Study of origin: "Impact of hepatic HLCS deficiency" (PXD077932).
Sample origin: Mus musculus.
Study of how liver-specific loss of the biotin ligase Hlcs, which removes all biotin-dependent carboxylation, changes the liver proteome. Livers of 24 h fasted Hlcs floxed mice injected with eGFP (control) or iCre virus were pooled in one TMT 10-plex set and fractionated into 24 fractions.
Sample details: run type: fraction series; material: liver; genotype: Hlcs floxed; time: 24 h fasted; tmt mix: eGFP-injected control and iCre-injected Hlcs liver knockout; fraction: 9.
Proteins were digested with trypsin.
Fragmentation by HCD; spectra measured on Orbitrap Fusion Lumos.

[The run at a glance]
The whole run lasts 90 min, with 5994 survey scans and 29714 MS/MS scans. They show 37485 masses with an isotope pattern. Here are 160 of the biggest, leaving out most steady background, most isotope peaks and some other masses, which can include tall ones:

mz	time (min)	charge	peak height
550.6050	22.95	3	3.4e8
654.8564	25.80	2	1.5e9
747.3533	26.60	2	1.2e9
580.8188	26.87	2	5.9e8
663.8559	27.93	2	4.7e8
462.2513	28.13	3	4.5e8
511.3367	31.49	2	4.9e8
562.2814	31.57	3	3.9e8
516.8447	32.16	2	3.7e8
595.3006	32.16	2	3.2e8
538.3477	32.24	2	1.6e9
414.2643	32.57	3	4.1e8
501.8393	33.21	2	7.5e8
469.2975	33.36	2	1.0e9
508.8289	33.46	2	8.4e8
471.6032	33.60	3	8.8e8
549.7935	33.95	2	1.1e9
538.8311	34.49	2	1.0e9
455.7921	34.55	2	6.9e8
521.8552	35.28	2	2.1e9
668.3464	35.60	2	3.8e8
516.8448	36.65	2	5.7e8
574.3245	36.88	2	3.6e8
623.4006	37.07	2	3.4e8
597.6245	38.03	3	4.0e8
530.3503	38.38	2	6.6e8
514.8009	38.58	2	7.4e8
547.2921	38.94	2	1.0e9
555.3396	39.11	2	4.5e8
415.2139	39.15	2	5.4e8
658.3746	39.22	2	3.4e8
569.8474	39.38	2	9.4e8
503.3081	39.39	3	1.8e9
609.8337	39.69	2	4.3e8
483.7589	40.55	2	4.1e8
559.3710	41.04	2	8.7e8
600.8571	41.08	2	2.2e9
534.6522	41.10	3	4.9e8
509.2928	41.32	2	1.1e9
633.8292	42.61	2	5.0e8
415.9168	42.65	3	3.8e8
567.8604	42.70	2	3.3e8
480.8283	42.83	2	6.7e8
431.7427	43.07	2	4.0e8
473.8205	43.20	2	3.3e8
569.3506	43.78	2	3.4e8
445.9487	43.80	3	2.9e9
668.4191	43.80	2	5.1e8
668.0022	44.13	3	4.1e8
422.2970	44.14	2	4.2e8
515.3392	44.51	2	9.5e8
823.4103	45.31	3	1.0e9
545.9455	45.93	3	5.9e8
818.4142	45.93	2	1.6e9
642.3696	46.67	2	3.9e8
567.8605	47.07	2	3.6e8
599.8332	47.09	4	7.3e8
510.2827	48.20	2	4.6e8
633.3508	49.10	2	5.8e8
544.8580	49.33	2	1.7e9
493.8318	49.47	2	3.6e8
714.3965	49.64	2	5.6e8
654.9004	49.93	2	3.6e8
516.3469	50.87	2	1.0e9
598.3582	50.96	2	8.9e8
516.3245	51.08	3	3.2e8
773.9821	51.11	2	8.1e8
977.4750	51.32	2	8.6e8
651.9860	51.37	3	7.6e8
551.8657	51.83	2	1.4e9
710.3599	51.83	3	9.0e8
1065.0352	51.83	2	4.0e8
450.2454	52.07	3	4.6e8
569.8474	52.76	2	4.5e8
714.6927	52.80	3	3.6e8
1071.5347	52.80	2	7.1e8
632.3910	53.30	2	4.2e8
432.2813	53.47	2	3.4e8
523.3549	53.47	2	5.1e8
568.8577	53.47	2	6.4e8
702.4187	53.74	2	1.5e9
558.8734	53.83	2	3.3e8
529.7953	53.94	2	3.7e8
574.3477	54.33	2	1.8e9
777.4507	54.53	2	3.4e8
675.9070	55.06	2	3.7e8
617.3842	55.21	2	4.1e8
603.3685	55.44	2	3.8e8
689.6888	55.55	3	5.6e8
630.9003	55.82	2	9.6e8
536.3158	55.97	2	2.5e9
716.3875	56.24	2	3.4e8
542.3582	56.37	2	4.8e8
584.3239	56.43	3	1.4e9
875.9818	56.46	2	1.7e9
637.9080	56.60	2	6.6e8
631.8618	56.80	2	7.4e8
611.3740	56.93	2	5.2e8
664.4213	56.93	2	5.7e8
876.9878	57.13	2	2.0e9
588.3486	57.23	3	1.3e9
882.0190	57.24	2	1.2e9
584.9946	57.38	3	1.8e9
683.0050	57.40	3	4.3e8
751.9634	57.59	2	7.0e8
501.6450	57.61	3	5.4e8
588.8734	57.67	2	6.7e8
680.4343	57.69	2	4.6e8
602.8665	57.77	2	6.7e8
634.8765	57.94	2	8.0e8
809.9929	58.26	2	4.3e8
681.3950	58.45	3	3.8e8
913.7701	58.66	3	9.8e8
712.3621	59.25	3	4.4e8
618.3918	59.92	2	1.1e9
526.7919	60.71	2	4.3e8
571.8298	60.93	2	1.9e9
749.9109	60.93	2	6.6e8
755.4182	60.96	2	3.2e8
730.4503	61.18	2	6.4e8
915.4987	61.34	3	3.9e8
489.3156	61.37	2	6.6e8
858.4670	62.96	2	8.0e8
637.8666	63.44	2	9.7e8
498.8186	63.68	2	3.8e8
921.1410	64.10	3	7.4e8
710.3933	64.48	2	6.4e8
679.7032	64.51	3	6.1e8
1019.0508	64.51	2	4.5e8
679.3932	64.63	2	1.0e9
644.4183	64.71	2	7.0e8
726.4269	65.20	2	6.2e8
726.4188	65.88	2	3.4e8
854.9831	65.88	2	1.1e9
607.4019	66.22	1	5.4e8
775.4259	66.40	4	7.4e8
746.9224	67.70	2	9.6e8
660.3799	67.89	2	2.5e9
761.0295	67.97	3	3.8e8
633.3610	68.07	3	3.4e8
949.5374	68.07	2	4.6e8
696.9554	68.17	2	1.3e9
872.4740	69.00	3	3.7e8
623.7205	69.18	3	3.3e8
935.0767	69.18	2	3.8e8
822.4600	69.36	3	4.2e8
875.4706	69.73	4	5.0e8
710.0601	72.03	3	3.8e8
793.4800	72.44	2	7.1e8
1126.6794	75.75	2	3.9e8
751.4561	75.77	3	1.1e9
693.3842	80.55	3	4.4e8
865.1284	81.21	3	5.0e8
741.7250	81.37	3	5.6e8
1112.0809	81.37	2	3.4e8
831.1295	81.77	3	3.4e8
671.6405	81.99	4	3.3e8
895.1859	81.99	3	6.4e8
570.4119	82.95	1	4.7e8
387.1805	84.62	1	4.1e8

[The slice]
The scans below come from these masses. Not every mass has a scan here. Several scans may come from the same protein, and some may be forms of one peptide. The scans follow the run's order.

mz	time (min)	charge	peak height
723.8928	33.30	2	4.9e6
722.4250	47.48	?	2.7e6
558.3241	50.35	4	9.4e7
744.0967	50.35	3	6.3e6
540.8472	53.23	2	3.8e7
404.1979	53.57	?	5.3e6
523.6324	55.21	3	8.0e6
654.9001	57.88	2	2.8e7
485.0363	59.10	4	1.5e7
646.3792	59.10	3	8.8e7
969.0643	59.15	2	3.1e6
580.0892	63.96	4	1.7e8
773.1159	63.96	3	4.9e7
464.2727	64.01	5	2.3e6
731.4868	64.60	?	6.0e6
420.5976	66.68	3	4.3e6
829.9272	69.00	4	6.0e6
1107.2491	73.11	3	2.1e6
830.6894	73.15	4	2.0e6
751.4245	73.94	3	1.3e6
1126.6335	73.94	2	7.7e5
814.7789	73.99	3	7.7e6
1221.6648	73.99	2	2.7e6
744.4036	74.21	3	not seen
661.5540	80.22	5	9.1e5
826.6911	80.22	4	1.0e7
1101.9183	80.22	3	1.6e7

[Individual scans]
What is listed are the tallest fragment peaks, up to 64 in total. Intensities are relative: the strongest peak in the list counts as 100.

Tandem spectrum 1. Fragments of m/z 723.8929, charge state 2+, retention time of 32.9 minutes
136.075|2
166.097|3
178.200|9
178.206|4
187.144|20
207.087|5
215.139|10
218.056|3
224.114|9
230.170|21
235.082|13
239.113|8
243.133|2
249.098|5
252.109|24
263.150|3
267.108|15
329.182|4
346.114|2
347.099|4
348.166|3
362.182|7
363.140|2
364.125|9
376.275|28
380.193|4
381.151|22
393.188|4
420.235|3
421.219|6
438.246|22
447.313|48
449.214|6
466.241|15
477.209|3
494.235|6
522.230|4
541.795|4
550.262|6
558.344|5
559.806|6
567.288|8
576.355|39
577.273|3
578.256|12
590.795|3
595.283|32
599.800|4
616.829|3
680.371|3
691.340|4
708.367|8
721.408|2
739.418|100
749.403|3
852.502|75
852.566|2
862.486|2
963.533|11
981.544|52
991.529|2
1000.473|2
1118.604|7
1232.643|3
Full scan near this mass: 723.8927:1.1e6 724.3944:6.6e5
Assigned peaks:
y1 +K[TMT6plex] 376.275
y2 +A 447.313
y3 +E 576.355
y4 +Y 739.418
y5 +I 852.502
y6 +E 981.544
y7 +H 1118.604
y7^2+ 559.806
y8 +N 1232.643
y8^2+ 616.829
b2 +TL 215.139
b3 +N 329.182
b4 +H 466.241
b5 +E 595.283
b6 +I 708.367
b8 +YE 1000.473
y3-H2O 558.344
y4-H2O 721.408
y6-H2O 963.533
b4-NH3 449.214
b5-H2O 577.273
b5-NH3 578.256
b6-NH3 691.340
a2 187.144
a4 438.246
a5 567.288
a6 680.371
internal NH-CO 224.114
internal HE-CO 239.113
internal EI 243.133
internal HE-H2O 249.098
internal NH 252.109
internal HE 267.108
internal HEI-H2O 362.182
internal NHE-H2O 363.140
internal HEI 380.193
internal NHE 381.151
internal LNHE 494.235
imm(Y) 136.075
cleaved tag 230.170
Shortlist:
1) TLNHEIYEAK[TMT6plex] [99%]

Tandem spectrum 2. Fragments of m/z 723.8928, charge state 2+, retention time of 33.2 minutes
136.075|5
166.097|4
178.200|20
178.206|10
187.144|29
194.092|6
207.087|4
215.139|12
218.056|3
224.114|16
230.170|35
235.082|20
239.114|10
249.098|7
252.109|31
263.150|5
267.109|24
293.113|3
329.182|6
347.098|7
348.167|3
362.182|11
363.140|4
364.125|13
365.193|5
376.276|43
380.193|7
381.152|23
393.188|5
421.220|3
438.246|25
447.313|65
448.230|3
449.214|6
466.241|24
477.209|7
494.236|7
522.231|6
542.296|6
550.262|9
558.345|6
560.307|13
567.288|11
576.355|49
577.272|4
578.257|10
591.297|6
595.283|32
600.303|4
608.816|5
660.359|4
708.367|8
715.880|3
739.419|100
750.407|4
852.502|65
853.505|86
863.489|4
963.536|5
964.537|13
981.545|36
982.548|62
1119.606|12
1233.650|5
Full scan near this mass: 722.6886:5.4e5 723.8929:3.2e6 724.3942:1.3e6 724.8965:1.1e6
The same precursor as scan 1 and at about the same time. Shared peaks include scan 1's b5, b6, y1, y2, y3, y4, y5 and y6.
Assigned peaks:
y1 +K[TMT6plex] 376.276
y2 +A 447.313
y3 +E 576.355
y4 +Y 739.419
y5 +I 852.502
y6 +E 981.545
b2 +TL 215.139
b3 +N 329.182
b4 +H 466.241
b5 +E 595.283
b6 +I 708.367
y3-H2O 558.345
y6-H2O 963.536
b4-H2O 448.230
b4-NH3 449.214
b5-H2O 577.272
b5-NH3 578.257
a2 187.144
a4 438.246
a5 567.288
internal NH-CO 224.114
internal HE-CO 239.114
internal HE-H2O 249.098
internal NH 252.109
internal HE 267.109
internal YE 293.113
internal HEI-H2O 362.182
internal NHE-H2O 363.140
internal LNH 365.193
internal HEI 380.193
internal NHE 381.152
internal LNHE 494.236
imm(Y) 136.075
cleaved tag 230.170
Shortlist:
1) TLNHEIYEAK[TMT6plex] [99%]

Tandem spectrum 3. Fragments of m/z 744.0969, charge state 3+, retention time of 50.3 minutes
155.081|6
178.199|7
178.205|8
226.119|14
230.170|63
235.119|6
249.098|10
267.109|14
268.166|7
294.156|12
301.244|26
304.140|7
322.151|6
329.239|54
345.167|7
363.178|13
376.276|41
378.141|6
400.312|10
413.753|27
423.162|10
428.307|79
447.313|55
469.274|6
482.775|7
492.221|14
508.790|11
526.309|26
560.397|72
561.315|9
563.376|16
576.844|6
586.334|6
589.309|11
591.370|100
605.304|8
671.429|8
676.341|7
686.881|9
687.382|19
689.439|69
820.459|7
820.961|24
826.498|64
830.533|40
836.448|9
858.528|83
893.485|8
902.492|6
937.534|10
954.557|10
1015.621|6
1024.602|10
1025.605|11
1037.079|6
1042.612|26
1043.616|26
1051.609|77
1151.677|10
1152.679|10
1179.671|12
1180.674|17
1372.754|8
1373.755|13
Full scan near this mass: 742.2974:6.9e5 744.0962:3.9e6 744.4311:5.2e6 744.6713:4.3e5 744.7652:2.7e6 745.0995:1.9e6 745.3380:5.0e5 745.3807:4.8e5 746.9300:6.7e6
Assigned peaks:
y1 +K[TMT6plex] 376.276
y2 +A 447.313
y3 +L 560.397
y4 +E 689.439
y5 +H 826.498
y5^2+ 413.753
y6 +Q 954.557
y7 +P 1051.609
y7^2+ 526.309
y10 +PSH 1372.754
y10^2+ 686.881
y13^2+ +PGL 820.459
b1 +[TMT6plex]-V 329.239
b2 +V 428.307
b3 +Y 591.370
b6 +PGL 858.528
b8 +PS 1042.612
b9 +H 1179.671
y4-H2O 671.429
y6-NH3 937.534
y14-NH3^2+ 893.485
b8-H2O 1024.602
a1 301.244
a2 400.312
a3 563.376
a6 830.533
a9 1151.677
internal PG 155.081
internal PQ 226.119
internal HP 235.119
internal HE-H2O 249.098
internal HE 267.109
internal PGL 268.166
internal PSH-H2O 304.140
internal PSH 322.151
internal HPQ 363.178
internal PQHE 492.221
internal PGLPSH 589.309
internal PQHEL 605.304
internal PQHELA 676.341
cleaved tag 230.170
b8-H2O M+1 1025.605
b8 M+1 1043.616
a9 M+1 1152.679
b9 M+1 1180.674
y10 M+1 1373.755
Shortlist:
1) [TMT6plex]-VVYPGLPSHPQHELAK[TMT6plex] [99%]

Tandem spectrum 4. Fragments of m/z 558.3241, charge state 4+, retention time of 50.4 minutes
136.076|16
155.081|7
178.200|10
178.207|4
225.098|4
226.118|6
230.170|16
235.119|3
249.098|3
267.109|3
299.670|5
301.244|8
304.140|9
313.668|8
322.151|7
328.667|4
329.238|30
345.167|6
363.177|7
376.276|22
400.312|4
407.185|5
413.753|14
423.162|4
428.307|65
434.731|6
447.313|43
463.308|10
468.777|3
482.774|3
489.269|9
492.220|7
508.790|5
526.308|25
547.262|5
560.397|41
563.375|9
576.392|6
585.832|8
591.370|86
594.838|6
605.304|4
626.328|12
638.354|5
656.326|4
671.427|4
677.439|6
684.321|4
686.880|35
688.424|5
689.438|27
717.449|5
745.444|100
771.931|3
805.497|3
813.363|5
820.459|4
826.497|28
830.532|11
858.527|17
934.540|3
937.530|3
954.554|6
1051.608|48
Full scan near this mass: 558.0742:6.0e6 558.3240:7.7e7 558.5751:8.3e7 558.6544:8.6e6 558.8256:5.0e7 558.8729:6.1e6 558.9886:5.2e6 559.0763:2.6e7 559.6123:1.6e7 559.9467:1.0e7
Same neutral mass as scan 3, at another charge and at about the same time. Shared peaks include scan 3's y4, y5, y5^2+, y6, y7, y7^2+, y10^2+ and y13^2+.
Assigned peaks:
y1 +K[TMT6plex] 376.276
y2 +A 447.313
y3 +L 560.397
y4 +E 689.438
y5 +H 826.497
y5^2+ 413.753
y6 +Q 954.554
y7 +P 1051.608
y7^2+ 526.308
y8^2+ +H 594.838
y9^2+ +S 638.354
y10^2+ +P 686.880
y12^2+ +GL 771.931
y13^2+ +P 820.459
b1 +[TMT6plex]-V 329.238
b2 +V 428.307
b3 +Y 591.370
b4 +P 688.424
b5 +G 745.444
b6 +L 858.527
y4-H2O 671.427
y6-NH3 937.530
y6-H2O^2+ 468.777
y8-H2O^2+ 585.832
a1 301.244
a2 400.312
a3 563.375
a5 717.449
a6 830.532
internal PG 155.081
internal SH 225.098
internal PQ 226.118
internal HP 235.119
internal HE-H2O 249.098
internal HE 267.109
internal PSH-H2O 304.140
internal PSH 322.151
internal HPQ 363.177
internal PQHE 492.220
internal PSHPQ 547.262
internal PQHEL 605.304
internal PSHPQH 684.321
imm(Y) 136.076
cleaved tag 230.170
Shortlist:
1) [TMT6plex]-VVYPGLPSHPQHELAK[TMT6plex] [99%]

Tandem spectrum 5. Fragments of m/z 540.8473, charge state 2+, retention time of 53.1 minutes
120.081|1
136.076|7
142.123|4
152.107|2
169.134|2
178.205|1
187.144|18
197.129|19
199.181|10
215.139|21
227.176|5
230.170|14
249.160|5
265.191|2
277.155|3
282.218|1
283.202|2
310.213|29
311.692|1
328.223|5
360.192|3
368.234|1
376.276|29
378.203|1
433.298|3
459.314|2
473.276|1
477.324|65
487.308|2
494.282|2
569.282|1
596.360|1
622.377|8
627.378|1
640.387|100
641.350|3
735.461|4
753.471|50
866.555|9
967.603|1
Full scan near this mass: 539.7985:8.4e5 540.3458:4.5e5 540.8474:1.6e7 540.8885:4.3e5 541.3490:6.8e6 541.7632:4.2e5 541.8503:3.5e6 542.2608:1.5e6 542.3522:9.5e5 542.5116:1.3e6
Assigned peaks:
y1 +K[TMT6plex] 376.276
y2 +T 477.324
y3 +Y 640.387
y4 +L 753.471
y5 +I 866.555
y6 +T 967.603
b2 +LT 215.139
b3 +I 328.223
y2-H2O 459.314
y3-H2O 622.377
y4-H2O 735.461
y4-H2O^2+ 368.234
b2-H2O 197.129
b3-H2O 310.213
a2 187.144
internal IL-CO 199.181
internal IL 227.176
internal LY-CO 249.160
internal LY 277.155
internal LYT-H2O 360.192
internal LYT 378.203
imm(Y) 136.076
cleaved tag 230.170
Shortlist:
1) LTILYTK[TMT6plex] [99%]

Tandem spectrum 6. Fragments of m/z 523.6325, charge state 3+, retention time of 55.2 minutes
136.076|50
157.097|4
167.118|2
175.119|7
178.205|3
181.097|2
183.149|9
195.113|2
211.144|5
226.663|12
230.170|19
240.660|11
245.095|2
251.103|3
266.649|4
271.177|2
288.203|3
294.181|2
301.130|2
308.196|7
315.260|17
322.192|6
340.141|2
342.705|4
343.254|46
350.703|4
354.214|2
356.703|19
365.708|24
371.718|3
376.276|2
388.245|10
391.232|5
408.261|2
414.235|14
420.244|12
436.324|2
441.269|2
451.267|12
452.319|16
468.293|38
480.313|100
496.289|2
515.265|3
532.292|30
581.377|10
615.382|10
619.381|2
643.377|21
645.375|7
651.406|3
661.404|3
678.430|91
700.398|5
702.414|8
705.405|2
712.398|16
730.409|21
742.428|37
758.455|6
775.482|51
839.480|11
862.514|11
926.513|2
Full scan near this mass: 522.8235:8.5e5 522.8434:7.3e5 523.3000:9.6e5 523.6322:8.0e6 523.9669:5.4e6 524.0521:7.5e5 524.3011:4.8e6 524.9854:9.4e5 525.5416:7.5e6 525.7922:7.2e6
Assigned peaks:
y1 +R 175.119
y2 +L 288.203
y4 +PM[Oxidation] 532.292
y4^2+ 266.649
y5 +L 645.375
y6 +P 742.428
y6^2+ 371.718
y7 +P 839.480
y7^2+ 420.244
y8 +S 926.513
b1 +[TMT6plex]-I 343.254
b2 +H 480.313
b2^2+ 240.660
b3 +Y 643.377
b3^2+ 322.192
b4 +S 730.409
b4^2+ 365.708
b5^2+ +P 414.235
y2-NH3 271.177
y4-CH4SO 468.293
y4-NH3 515.265
y5-CH4SO 581.377
y6-CH4SO 678.430
y7-CH4SO 775.482
y7-CH4SO^2+ 388.245
y8-CH4SO 862.514
b4-H2O 712.398
b4-H2O^2+ 356.703
a1 315.260
a2 452.319
a3 615.382
a4 702.414
internal PP-CO 167.118
internal PL-CO 183.149
internal PP 195.113
internal PL 211.144
internal PM[Oxidation] 245.095
internal YS 251.103
internal HY 301.130
internal PPL 308.196
imm(Y) 136.076
cleaved tag 230.170
Shortlist:
1) [TMT6plex]-IHYSPPLPM[Oxidation]LR [99%]

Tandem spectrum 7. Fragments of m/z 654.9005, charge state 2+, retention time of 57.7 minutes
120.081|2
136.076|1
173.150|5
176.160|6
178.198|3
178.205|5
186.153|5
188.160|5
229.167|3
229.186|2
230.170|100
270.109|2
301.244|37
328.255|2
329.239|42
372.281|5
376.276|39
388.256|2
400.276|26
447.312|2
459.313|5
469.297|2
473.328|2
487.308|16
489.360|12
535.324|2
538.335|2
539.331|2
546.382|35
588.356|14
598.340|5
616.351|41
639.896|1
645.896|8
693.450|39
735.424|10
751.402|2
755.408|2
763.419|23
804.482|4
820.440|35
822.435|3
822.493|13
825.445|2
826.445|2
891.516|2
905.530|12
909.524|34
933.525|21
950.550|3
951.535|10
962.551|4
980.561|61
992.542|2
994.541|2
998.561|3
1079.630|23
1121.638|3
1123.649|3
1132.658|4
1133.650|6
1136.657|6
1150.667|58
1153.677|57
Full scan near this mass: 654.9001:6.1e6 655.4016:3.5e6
Assigned peaks:
y1 +K[TMT6plex] 376.276
y2 +L 489.360
y3 +G 546.382
y4 +F 693.450
y5 +E 822.493
y6 +S 909.524
y7 +A 980.561
b1 +[TMT6plex]-V 329.239
b2 +A 400.276
b3 +S 487.308
b4 +E 616.351
b5 +F 763.419
b6 +G 820.440
b7 +L 933.525
y5-H2O 804.482
y6-H2O 891.516
y7-H2O 962.551
b3-H2O 469.297
b4-H2O 598.340
a1 301.244
a2 372.281
a3 459.313
a4 588.356
a5 735.424
a7 905.530
prec-H2O^2+ 645.896
imm(F) 120.081
cleaved tag 230.170
Shortlist:
1) [TMT6plex]-VASEFGLK[TMT6plex] [99%]

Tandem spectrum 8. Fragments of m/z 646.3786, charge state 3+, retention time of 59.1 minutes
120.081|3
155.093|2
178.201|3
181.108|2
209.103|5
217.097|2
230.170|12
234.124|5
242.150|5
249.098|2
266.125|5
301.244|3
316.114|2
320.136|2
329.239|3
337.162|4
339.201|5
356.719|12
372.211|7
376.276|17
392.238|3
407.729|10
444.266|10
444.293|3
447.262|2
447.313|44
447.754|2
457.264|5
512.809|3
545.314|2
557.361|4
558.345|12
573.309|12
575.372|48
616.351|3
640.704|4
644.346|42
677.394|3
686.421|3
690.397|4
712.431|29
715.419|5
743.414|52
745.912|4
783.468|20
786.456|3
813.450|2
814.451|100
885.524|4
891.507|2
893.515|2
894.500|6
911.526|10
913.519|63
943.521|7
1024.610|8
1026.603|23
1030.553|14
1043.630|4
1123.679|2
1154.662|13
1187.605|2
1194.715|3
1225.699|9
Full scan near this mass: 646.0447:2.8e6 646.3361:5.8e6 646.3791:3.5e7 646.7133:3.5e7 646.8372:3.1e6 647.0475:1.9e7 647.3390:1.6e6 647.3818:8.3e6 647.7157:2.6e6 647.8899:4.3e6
Assigned peaks:
y1 +K[TMT6plex] 376.276
y2 +A 447.313
y3 +Q 575.372
y4 +H 712.431
y4^2+ 356.719
y5 +A 783.468
y5^2+ 392.238
y6 +Q 911.526
y7 +L 1024.610
y7^2+ 512.809
y8 +V 1123.679
y9 +A 1194.715
b1 +[TMT6plex]-V 329.239
b2 +D 444.266
b3 +E 573.309
b4 +A 644.346
b5 +V 743.414
b6 +A 814.451
b7 +V 913.519
b8 +L 1026.603
b9 +Q 1154.662
b10 +A 1225.699
b12^2+ +HQ 745.912
y3-H2O 557.361
y3-NH3 558.345
y6-NH3 894.500
y6-NH3^2+ 447.754
a1 301.244
a3 545.314
a4 616.351
a5 715.419
a6 786.456
a7 885.524
prec-NH3^3+ 640.704
internal AH-CO 181.108
internal AH 209.103
internal LQ 242.150
internal HQ 266.125
internal DEA 316.114
internal QAH 337.162
cleaved tag 230.170
Shortlist:
1) [TMT6plex]-VDEAVAVLQAHQAK[TMT6plex] [99%]

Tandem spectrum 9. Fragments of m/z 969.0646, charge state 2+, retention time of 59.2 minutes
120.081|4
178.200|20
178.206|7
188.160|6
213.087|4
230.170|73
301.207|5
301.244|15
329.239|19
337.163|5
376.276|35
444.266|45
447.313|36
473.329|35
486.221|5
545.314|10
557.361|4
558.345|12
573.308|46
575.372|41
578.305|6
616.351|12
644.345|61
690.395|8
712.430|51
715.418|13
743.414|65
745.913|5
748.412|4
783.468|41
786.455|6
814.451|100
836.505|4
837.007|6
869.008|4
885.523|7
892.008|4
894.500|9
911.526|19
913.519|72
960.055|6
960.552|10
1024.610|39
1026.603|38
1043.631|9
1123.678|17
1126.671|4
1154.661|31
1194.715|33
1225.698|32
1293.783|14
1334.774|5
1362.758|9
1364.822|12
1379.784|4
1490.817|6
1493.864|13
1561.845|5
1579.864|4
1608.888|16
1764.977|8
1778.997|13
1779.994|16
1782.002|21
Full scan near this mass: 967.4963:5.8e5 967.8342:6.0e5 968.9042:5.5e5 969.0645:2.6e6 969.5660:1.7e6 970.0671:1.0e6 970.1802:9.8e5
The same neutral mass as scan 8, at another charge and at about the same time. Recurring here: scan 8's y2, y3, y4, y5, y6, y7, y8 and y9.
Assigned peaks:
y1 +K[TMT6plex] 376.276
y2 +A 447.313
y3 +Q 575.372
y4 +H 712.430
y5 +A 783.468
y6 +Q 911.526
y7 +L 1024.610
y8 +V 1123.678
y9 +A 1194.715
y10 +V 1293.783
y11 +A 1364.822
y12 +E 1493.864
y13 +D 1608.888
b1 +[TMT6plex]-V 329.239
b2 +D 444.266
b3 +E 573.308
b4 +A 644.345
b5 +V 743.414
b6 +A 814.451
b7 +V 913.519
b8 +L 1026.603
b9 +Q 1154.661
b10 +A 1225.698
b11 +H 1362.758
b12 +Q 1490.817
b12^2+ 745.913
b13 +A 1561.845
y3-H2O 557.361
y3-NH3 558.345
y6-NH3 894.500
a1 301.244
a3 545.314
a4 616.351
a5 715.418
a6 786.455
a7 885.523
a9 1126.671
prec-H2O^2+ 960.055
prec-NH3^2+ 960.552
internal QAH 337.163
cleaved tag 230.170
Shortlist:
1) [TMT6plex]-VDEAVAVLQAHQAK[TMT6plex] [99%]

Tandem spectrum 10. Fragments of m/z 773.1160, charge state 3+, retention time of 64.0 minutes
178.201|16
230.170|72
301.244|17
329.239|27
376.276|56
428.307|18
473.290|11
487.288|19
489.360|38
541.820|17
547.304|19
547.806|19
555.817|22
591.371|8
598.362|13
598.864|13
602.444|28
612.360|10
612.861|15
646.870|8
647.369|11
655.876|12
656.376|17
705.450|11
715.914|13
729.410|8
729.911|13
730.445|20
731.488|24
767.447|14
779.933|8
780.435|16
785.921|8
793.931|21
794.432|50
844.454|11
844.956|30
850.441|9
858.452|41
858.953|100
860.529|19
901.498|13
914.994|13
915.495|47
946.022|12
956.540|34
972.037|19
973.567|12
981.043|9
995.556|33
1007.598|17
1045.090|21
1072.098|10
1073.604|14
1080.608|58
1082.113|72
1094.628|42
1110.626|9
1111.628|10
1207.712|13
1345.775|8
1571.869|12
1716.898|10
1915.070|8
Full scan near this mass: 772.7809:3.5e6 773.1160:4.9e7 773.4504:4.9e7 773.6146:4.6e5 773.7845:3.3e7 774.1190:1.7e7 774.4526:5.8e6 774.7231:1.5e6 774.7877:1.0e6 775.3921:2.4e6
Assigned peaks:
y1 +K[TMT6plex] 376.276
y2 +L 489.360
y3 +L 602.444
y4 +E 731.488
y5 +E 860.529
y6 +F 1007.598
y7 +S 1094.628
y8 +I 1207.712
b1 +[TMT6plex]-V 329.239
b2 +V 428.307
b3 +Y 591.371
b6 +RPE 973.567
b6^2+ 487.288
b7 +H 1110.626
b7^2+ 555.817
b8^2+ +I 612.360
b9^2+ +S 655.876
b10^2+ +F 729.410
b11^2+ +E 793.931
b12^2+ +E 858.452
b13^2+ +L 914.994
b4-NH3 730.445
b6-NH3 956.540
b7-NH3^2+ 547.304
b9-H2O^2+ 646.870
a1 301.244
prec-NH3^3+ 767.447
cleaved tag 230.170
b7-NH3^2+ M+1 547.806
b8^2+ M+1 612.861
b9-H2O^2+ M+1 647.369
b9^2+ M+1 656.376
b10^2+ M+1 729.911
b7 M+1 1111.628
Shortlist:
1) [TMT6plex]-VVYRPEHISFEELLK[TMT6plex] [99%]

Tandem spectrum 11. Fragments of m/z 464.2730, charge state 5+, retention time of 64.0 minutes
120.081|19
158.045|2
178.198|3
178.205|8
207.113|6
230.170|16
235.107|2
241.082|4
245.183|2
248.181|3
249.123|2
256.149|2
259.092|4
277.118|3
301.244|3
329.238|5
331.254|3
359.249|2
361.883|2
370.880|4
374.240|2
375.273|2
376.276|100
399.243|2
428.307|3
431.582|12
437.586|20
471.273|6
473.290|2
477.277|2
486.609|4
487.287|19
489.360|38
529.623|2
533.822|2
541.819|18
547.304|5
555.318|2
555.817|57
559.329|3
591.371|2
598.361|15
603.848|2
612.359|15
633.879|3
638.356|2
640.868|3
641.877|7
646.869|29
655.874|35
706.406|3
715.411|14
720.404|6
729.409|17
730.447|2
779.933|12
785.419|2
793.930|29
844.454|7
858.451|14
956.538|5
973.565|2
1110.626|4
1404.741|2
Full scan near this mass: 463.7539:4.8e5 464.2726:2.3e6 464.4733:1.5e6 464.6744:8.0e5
Same neutral mass as scan 10, in a different charge state and at about the same time. Shared peaks include scan 10's b7^2+, b8^2+, b9^2+, b10^2+, b11^2+, b12^2+, y1 and y2.
Assigned peaks:
y1 +K[TMT6plex] 376.276
y2 +L 489.360
y2^2+ 245.183
b1 +[TMT6plex]-V 329.238
b2 +V 428.307
b3 +Y 591.371
b4^2+ +R 374.240
b6 +PE 973.565
b6^2+ 487.287
b7 +H 1110.626
b7^2+ 555.817
b7^3+ 370.880
b8^2+ +I 612.359
b9^2+ +S 655.874
b9^3+ 437.586
b10^2+ +F 729.409
b10^3+ 486.609
b11^2+ +E 793.930
b11^3+ 529.623
b12^2+ +E 858.451
y1-NH3 359.249
b4-NH3 730.447
b6-NH3 956.538
b7-NH3^2+ 547.304
b8-NH3^2+ 603.848
b9-H2O^2+ 646.869
b10-H2O^2+ 720.404
b11-NH3^2+ 785.419
a1 301.244
internal SF-CO 207.113
internal SF 235.107
internal EE-H2O 241.082
internal FE-CO 249.123
internal EE 259.092
internal FE 277.118
imm(F) 120.081
cleaved tag 230.170
Shortlist:
1) [TMT6plex]-VVYRPEHISFEELLK[TMT6plex] [99%]

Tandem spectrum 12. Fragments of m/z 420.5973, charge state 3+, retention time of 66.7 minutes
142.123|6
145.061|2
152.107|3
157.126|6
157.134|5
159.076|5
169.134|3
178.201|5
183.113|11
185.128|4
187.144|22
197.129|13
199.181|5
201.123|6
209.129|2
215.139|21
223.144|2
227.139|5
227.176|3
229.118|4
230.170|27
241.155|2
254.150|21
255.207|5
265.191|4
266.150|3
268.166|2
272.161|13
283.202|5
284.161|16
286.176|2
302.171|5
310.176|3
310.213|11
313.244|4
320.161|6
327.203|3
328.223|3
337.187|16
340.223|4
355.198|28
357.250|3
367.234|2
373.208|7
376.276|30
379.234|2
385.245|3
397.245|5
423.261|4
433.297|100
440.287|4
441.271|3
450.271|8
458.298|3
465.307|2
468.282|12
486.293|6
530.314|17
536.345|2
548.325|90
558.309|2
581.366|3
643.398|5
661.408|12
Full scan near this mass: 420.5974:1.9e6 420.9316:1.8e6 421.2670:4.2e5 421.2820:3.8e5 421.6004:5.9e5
Assigned peaks:
y1 +K[TMT6plex] 376.276
y2 +G 433.297
y3 +D 548.325
y4 +L 661.408
b2 +LT 215.139
b3 +L 328.223
b5 +SA 486.293
y3-H2O 530.314
y3-NH3^2+ 266.150
y4-H2O 643.398
y5-NH3^2+ 379.234
b2-H2O 197.129
b3-H2O 310.213
b4-H2O 397.245
b5-H2O 468.282
b6-H2O 581.366
a2 187.144
a5 458.298
internal AL-CO 157.134
internal SA 159.076
internal LS-H2O 183.113
internal AL 185.128
internal LL-CO 199.181
internal LS 201.123
internal LL 227.176
internal LD 229.118
internal LSA-H2O 254.150
internal LSA 272.161
internal TLS-H2O 284.161
internal TLS 302.171
internal TLSA 373.208
internal LSAL 385.245
cleaved tag 230.170
Shortlist:
1) LTLSALLDGK[TMT6plex] [65%]
2) LTLSALIDGK[TMT6plex] [35%]

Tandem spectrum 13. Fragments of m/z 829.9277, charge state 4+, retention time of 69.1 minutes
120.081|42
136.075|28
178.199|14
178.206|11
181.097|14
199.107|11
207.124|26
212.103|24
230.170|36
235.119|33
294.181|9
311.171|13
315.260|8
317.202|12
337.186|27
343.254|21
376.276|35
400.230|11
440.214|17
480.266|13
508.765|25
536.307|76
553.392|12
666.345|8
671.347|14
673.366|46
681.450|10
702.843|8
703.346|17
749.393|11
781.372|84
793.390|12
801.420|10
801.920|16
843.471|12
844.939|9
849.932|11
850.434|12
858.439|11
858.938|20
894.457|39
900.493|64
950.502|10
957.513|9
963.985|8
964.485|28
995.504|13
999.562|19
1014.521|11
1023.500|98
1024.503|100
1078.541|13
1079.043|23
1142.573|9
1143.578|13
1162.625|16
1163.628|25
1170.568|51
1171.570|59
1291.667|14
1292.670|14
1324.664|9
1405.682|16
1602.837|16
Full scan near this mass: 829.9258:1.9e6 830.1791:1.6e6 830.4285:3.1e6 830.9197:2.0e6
Assigned peaks:
y1 +K[TMT6plex] 376.276
y2 +C[Carbamidomethyl] 536.307
y3 +H 673.366
y3^2+ 337.186
y5 +GL 843.471
y6 +G 900.493
y7 +V 999.562
y8 +Y 1162.625
y9 +E 1291.667
y12^2+ +PNV 801.420
b1 +[TMT6plex]-S 317.202
b2 +Y 480.266
b3 +W 666.345
b4 +D 781.372
b5 +L 894.457
b6 +E 1023.500
b7 +F 1170.568
b9^2+ +PH 702.843
b12^2+ +PTL 858.439
b14^2+ +PN 963.985
a6 995.504
a7 1142.573
internal PT-H2O 181.097
internal PT 199.107
internal PH-CO 207.124
internal PN 212.103
internal PH 235.119
internal PNV 311.171
internal PNVE 440.214
imm(F) 120.081
imm(Y) 136.075
cleaved tag 230.170
y12^2+ M+1 801.920
b12^2+ M+1 858.938
b6 M+1 1024.503
a7 M+1 1143.578
b7 M+1 1171.570
y9 M+1 1292.670
Shortlist:
1) [TMT6plex]-SYWDLEFPHPTLPNVEYVGGLHC[Carbamidomethyl]K[TMT6plex] [99%]

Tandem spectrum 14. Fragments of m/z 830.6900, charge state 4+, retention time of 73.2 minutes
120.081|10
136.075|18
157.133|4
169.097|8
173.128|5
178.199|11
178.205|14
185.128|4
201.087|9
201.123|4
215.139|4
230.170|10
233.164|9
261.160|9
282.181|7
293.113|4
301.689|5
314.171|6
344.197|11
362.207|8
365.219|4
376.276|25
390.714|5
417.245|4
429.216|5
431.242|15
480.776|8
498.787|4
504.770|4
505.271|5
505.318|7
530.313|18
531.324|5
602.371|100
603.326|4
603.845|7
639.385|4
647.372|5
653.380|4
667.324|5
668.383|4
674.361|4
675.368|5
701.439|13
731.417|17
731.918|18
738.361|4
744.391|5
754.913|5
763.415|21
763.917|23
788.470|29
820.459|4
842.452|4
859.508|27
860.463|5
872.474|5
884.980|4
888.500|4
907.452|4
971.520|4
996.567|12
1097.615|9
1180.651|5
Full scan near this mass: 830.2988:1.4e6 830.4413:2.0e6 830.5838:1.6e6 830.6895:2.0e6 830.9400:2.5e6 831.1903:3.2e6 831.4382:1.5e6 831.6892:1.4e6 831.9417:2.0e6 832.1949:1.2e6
Assigned peaks:
y1 +K[TMT6plex] 376.276
y2 +E 505.318
y3 +P 602.371
y3^2+ 301.689
y4 +V 701.439
y5 +S 788.470
y6 +A 859.508
y7 +H 996.567
y7^2+ 498.787
y8 +T 1097.615
y12^2+ 763.415
b2 +LF 261.160
b3 +T 362.207
b6 +LAE 675.368
y9-CH4SO 1180.651
y12-CH4SO^2+ 731.417
b3-H2O 344.197
b7-H2O 744.391
b10-H2O 971.520
a2 233.164
a6 647.372
internal LA-CO 157.133
internal PA 169.097
internal SL-CO 173.128
internal LA 185.128
internal AE 201.087
internal SL 201.123
internal TL 215.139
internal LPA 282.181
internal YE 293.113
internal LAE 314.171
internal PAIM[Oxidation] 429.216
internal PAIM[Oxidation]TH 667.324
imm(F) 120.081
imm(Y) 136.075
cleaved tag 230.170
y12-CH4SO^2+ M+1 731.918
y12^2+ M+1 763.917
Shortlist:
1) LFTLAESLGGYESLAELPAIM[Oxidation]THASVPEK[TMT6plex] [85%]

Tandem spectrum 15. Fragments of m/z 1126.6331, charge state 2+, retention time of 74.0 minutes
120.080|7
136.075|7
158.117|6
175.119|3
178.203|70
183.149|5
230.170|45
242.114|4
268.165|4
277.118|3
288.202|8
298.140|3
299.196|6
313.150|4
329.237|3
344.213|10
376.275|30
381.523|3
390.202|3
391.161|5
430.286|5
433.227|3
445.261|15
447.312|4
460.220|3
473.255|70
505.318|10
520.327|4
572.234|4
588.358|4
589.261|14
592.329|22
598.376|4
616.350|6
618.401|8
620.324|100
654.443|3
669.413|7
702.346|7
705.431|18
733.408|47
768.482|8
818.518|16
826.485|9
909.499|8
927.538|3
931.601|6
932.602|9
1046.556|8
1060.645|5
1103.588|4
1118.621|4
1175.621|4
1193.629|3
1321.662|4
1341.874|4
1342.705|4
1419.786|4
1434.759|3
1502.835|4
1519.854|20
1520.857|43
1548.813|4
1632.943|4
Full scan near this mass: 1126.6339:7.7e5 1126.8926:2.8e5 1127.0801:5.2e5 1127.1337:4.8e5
Assigned peaks:
y1 +K[TMT6plex] 376.275
y2 +E 505.318
y3 +L 618.401
y4 +S 705.431
y5 +L 818.518
y6 +I 931.601
y7 +E 1060.645
y11 1519.854
y12 +I 1632.943
b1 +[TMT6plex]-N 344.213
b2 +E 473.255
b3 +F 620.324
b4 +I 733.408
b9 1321.662
y11-NH3 1502.835
a2 445.261
a3 592.329
internal EF 277.118
internal PTN 313.150
internal EFI 390.202
internal NFE 391.161
internal PTNF 460.220
internal PTNFE 589.261
internal PTNFEI 702.346
imm(F) 120.080
cleaved tag 230.170
Shortlist:
1) [TMT6plex]-NEFIPTNFEILSLEK[TMT6plex] [99%]

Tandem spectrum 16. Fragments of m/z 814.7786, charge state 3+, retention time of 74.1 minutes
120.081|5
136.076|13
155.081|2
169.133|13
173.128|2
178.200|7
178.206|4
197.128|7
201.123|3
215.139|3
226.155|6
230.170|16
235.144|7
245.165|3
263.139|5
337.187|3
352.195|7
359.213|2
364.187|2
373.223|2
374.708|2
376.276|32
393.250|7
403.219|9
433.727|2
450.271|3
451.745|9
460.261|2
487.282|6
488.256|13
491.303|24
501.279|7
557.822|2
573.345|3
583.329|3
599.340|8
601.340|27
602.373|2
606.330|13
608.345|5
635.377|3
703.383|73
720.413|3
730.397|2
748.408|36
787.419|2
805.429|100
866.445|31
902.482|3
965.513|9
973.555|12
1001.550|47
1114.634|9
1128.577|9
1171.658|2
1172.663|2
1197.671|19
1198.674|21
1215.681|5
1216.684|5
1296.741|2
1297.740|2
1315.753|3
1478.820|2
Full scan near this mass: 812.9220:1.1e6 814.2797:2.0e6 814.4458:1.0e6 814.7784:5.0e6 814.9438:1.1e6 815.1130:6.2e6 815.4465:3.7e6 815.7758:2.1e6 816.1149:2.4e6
Assigned peaks:
y1 +K[TMT6plex] 376.276
y2 +D 491.303
y3 +D 606.330
y4 +P 703.383
y4^2+ 352.195
y5 +Y 866.445
y5^2+ 433.727
y6 +V 965.513
y7 +Y 1128.577
b1 +[TMT6plex]-E 359.213
b2 +E 488.256
b3 +I 601.340
b4 +F 748.408
b5 +G 805.429
b6 +P 902.482
b7 +V 1001.550
b8 +L 1114.634
b9 +T 1215.681
b3-H2O 583.329
b4-H2O 730.397
b5-H2O 787.419
b9-H2O 1197.671
b10-H2O 1296.741
a2 460.261
a3 573.345
a4 720.413
a7 973.555
internal GP 155.081
internal PV-CO 169.133
internal TV-CO 173.128
internal PV 197.128
internal TV 201.123
internal LT 215.139
internal VY-CO 235.144
internal VY 263.139
internal TVY 364.187
imm(F) 120.081
imm(Y) 136.076
cleaved tag 230.170
b9-H2O M+1 1198.674
b9 M+1 1216.684
b10-H2O M+1 1297.740
Shortlist:
1) [TMT6plex]-EEIFGPVLTVYVYPDDK[TMT6plex] [99%]

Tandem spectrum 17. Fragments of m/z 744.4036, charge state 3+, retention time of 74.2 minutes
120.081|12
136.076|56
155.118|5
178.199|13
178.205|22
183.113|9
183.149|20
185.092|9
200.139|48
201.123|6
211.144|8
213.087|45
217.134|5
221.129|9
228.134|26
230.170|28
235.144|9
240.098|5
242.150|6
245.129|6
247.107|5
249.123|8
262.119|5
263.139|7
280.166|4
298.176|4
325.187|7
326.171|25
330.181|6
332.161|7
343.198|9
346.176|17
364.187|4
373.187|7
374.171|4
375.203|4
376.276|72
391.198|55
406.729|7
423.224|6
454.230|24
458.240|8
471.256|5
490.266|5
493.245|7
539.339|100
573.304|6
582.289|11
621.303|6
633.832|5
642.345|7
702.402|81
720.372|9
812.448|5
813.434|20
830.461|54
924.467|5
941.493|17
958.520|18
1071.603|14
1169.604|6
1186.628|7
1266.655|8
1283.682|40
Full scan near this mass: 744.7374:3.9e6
Assigned peaks:
y1 +K[TMT6plex] 376.276
y2 +Y 539.339
y3 +Y 702.402
y4 +Q 830.461
y5 +Q 958.520
y6 +L 1071.603
y7 +D 1186.628
y8 +P 1283.682
y8^2+ 642.345
b2 +NL 228.134
b3 +Y 391.198
b4 +V 490.266
y4-H2O 812.448
y4-NH3 813.434
y5-NH3 941.493
y7-NH3 1169.604
y8-NH3 1266.655
y8-NH3^2+ 633.832
b3-H2O 373.187
b3-NH3 374.171
b5-H2O 573.304
b6-H2O 720.372
a2 200.139
internal VT-H2O 183.113
internal PI-CO 183.149
internal PD-CO 185.092
internal VT 201.123
internal PI 211.144
internal PD 213.087
internal FP-CO 217.134
internal TF-CO 221.129
internal YV-CO 235.144
internal LQ 242.150
internal FP 245.129
internal TF 249.123
internal YV 263.139
internal IPD 326.171
internal TFP 346.176
internal YVT 364.187
internal PIPD 423.224
internal PDLQ 454.230
internal PDLQQ 582.289
imm(F) 120.081
imm(Y) 136.076
cleaved tag 230.170
Shortlist:
1) NLYVTFPIPDLQQYYK[TMT6plex] [99%]

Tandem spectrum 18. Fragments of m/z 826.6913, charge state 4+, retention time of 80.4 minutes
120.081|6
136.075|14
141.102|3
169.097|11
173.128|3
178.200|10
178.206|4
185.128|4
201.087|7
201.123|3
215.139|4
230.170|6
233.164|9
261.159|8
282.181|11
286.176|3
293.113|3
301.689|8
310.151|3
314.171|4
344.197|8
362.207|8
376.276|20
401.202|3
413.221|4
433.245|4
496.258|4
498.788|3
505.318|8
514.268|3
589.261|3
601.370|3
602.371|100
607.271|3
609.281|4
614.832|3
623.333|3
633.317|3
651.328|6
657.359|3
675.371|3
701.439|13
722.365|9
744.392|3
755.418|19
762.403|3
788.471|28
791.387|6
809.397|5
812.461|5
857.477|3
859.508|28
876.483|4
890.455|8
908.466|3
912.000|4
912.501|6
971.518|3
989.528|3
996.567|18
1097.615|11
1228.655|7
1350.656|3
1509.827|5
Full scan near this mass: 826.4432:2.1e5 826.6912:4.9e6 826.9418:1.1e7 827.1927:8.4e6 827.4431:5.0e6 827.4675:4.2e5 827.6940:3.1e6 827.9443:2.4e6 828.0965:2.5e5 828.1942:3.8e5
Compared with scan 14, the neutral mass is about 15.99 Da lighter. Recurring here: scan 14's y3, y3^2+, y4, y5, y6, y7, y7^2+ and y8. Shifted by that mass, divided by the ion's charge: that scan's y12^2+ to 755.418.
Assigned peaks:
y1 +K[TMT6plex] 376.276
y2 +E 505.318
y3 +P 602.371
y3^2+ 301.689
y4 +V 701.439
y5 +S 788.471
y6 +A 859.508
y7 +H 996.567
y7^2+ 498.788
y8 +T 1097.615
y9 +M 1228.655
y9^2+ 614.832
y12 +PAI 1509.827
y12^2+ 755.418
y14^2+ +EL 876.483
y15^2+ +A 912.000
b2 +LF 261.159
b3 +T 362.207
b6 +LAE 675.371
b7 +S 762.403
b10 +LGG 989.528
b3-H2O 344.197
b6-H2O 657.359
b7-H2O 744.392
b8-H2O 857.477
b10-H2O 971.518
b13-H2O 1350.656
a2 233.164
internal PA-CO 141.102
internal PA 169.097
internal SL-CO 173.128
internal LA 185.128
internal AE 201.087
internal SL 201.123
internal TL 215.139
internal LPA 282.181
internal TLA 286.176
internal YE 293.113
internal THA 310.151
internal LAE 314.171
internal LAES 401.202
internal PAIM 413.221
internal FTLA 433.245
internal PAIMT 514.268
internal PAIMTH 651.328
imm(F) 120.081
imm(Y) 136.075
cleaved tag 230.170
y15^2+ M+1 912.501
Shortlist:
1) LFTLAESLGGYESLAELPAIMTHASVPEK[TMT6plex] [99%]

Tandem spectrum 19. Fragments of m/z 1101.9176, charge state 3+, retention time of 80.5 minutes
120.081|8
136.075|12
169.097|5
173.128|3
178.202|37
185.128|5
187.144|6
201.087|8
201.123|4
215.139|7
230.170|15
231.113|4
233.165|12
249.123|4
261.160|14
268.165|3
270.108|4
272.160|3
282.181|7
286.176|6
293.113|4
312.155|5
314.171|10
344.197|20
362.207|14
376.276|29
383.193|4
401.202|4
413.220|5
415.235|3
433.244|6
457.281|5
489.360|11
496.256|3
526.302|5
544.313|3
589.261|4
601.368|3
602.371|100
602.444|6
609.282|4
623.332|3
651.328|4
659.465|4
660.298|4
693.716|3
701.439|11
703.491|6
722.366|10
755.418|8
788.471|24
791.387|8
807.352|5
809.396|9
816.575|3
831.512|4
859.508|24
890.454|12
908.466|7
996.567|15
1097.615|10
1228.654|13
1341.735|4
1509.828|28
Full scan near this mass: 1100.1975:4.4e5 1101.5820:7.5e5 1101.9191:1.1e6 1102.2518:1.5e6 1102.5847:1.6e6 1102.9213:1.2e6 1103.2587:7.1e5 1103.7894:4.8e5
The same neutral mass as scan 18, at another charge and at about the same time. Shared peaks include scan 18's y4, y5, y6, y7, y8, y9, y12 and y12^2+.
Assigned peaks:
y1 +K[TMT6plex] 376.276
y3 +PE 602.371
y4 +V 701.439
y5 +S 788.471
y6 +A 859.508
y7 +H 996.567
y8 +T 1097.615
y9 +M 1228.654
y10 +I 1341.735
y12 +PA 1509.828
y12^2+ 755.418
b2 +LF 261.160
b3 +T 362.207
b3-H2O 344.197
b4-H2O 457.281
a2 233.165
internal PA 169.097
internal SL-CO 173.128
internal LA 185.128
internal TL-CO 187.144
internal AE 201.087
internal SL 201.123
internal TL 215.139
internal FT-H2O 231.113
internal FT 249.123
internal TLA-H2O 268.165
internal SLA 272.160
internal LPA 282.181
internal TLA 286.176
internal YE 293.113
internal LAE 314.171
internal LAES 401.202
internal PAIM 413.220
internal FTLA 433.244
internal PAIMTH 651.328
imm(F) 120.081
imm(Y) 136.075
cleaved tag 230.170
Shortlist:
1) LFTLAESLGGYESLAELPAIMTHASVPEK[TMT6plex] [90%]

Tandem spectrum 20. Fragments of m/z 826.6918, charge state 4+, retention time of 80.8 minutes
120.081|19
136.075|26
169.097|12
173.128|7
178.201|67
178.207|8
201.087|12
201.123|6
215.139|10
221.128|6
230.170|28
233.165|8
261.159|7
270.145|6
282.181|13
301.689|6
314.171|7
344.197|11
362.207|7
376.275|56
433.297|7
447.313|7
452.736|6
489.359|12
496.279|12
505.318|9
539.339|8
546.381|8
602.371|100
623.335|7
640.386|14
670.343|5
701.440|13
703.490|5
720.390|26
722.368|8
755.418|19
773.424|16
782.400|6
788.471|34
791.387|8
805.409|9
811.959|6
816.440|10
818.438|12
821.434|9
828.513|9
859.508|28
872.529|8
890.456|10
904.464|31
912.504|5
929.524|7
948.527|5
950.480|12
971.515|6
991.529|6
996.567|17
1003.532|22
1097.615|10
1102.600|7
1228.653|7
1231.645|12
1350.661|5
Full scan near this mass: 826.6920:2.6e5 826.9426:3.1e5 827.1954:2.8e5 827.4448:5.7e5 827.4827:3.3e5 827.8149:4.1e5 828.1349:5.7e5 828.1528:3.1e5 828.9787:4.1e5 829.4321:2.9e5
Same precursor as scan 18 and at about the same time. Shared peaks include that scan's y3^2+, y4, y5, y6, y7, y8, y9 and y12^2+.
Assigned peaks:
y1 +K[TMT6plex] 376.275
y2 +E 505.318
y3 +P 602.371
y3^2+ 301.689
y4 +V 701.440
y5 +S 788.471
y6 +A 859.508
y7 +H 996.567
y8 +T 1097.615
y9 +M 1228.653
y12^2+ +PAI 755.418
y13^2+ +L 811.959
b2 +LF 261.159
b3 +T 362.207
b3-H2O 344.197
b10-H2O 971.515
b13-H2O 1350.661
a2 233.165
internal PA 169.097
internal SL-CO 173.128
internal AE 201.087
internal SL 201.123
internal TL 215.139
internal LPA 282.181
internal LAE 314.171
imm(F) 120.081
imm(Y) 136.075
cleaved tag 230.170
Shortlist:
1) LFTLAESLGGYESLAELPAIMTHASVPEK[TMT6plex] [90%]

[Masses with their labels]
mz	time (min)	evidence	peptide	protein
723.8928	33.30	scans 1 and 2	TLNHEIYEAK[TMT6plex]	Maob
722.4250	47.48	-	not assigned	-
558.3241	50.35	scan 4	[TMT6plex]-VVYPGLPSHPQHELAK[TMT6plex]	Cth
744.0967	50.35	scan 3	[TMT6plex]-VVYPGLPSHPQHELAK[TMT6plex]	Cth
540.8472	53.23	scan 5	LTILYTK[TMT6plex]	Ndufa5
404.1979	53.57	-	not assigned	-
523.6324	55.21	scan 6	[TMT6plex]-IHYSPPLPM[Oxidation]LR	Maob
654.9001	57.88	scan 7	[TMT6plex]-VASEFGLK[TMT6plex]	Cth
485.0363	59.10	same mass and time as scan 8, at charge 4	[TMT6plex]-VDEAVAVLQAHQAK[TMT6plex]	Pabpc1
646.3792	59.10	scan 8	[TMT6plex]-VDEAVAVLQAHQAK[TMT6plex]	Pabpc1
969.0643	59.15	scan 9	[TMT6plex]-VDEAVAVLQAHQAK[TMT6plex]	Pabpc1
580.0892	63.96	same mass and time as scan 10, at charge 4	[TMT6plex]-VVYRPEHISFEELLK[TMT6plex]	Msra
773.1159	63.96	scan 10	[TMT6plex]-VVYRPEHISFEELLK[TMT6plex]	Msra
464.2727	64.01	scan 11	[TMT6plex]-VVYRPEHISFEELLK[TMT6plex]	Msra
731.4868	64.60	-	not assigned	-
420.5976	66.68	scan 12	LTLSALLDGK[TMT6plex] (I or L uncertain)	Vdac1 (or a close relative)
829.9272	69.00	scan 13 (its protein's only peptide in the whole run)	[TMT6plex]-SYWDLEFPHPTLPNVEYVGGLHC[Carbamidomethyl]K[TMT6plex]	Ugt2b35 (rests on one peptide)
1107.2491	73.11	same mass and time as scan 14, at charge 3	LFTLAESLGGYESLAELPAIM[Oxidation]THASVPEK[TMT6plex]	Cth
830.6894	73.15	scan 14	LFTLAESLGGYESLAELPAIM[Oxidation]THASVPEK[TMT6plex]	Cth
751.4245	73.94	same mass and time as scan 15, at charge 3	[TMT6plex]-NEFIPTNFEILSLEK[TMT6plex]	Ide
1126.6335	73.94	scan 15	[TMT6plex]-NEFIPTNFEILSLEK[TMT6plex]	Ide
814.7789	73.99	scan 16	[TMT6plex]-EEIFGPVLTVYVYPDDK[TMT6plex]	Aldh4a1
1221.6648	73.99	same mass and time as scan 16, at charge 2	[TMT6plex]-EEIFGPVLTVYVYPDDK[TMT6plex]	Aldh4a1
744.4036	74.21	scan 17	NLYVTFPIPDLQQYYK[TMT6plex]	Ide
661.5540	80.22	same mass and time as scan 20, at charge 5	LFTLAESLGGYESLAELPAIMTHASVPEK[TMT6plex]	Cth
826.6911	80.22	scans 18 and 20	LFTLAESLGGYESLAELPAIMTHASVPEK[TMT6plex]	Cth
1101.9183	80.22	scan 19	LFTLAESLGGYESLAELPAIMTHASVPEK[TMT6plex]	Cth

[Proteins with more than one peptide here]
- Scans 1, 2 and 6: 2 peptides of Amine oxidase [flavin-containing] B (Maob, Q8BW75). These scans cover residues 249-258 and 272-282 of its 520 residues.
- Scans 3, 4, 7, 14, 18, 19 and 20: 3 peptides of Cystathionine gamma-lyase (Cth, Q8VCN5). These scans cover residues 123-130, 288-303 and 333-361 of its 398 residues.
- Scans 15 and 17: 2 peptides of Insulin-degrading enzyme (Ide, Q9JHR7). These scans cover residues 312-327 and 528-542 of its 1019 residues.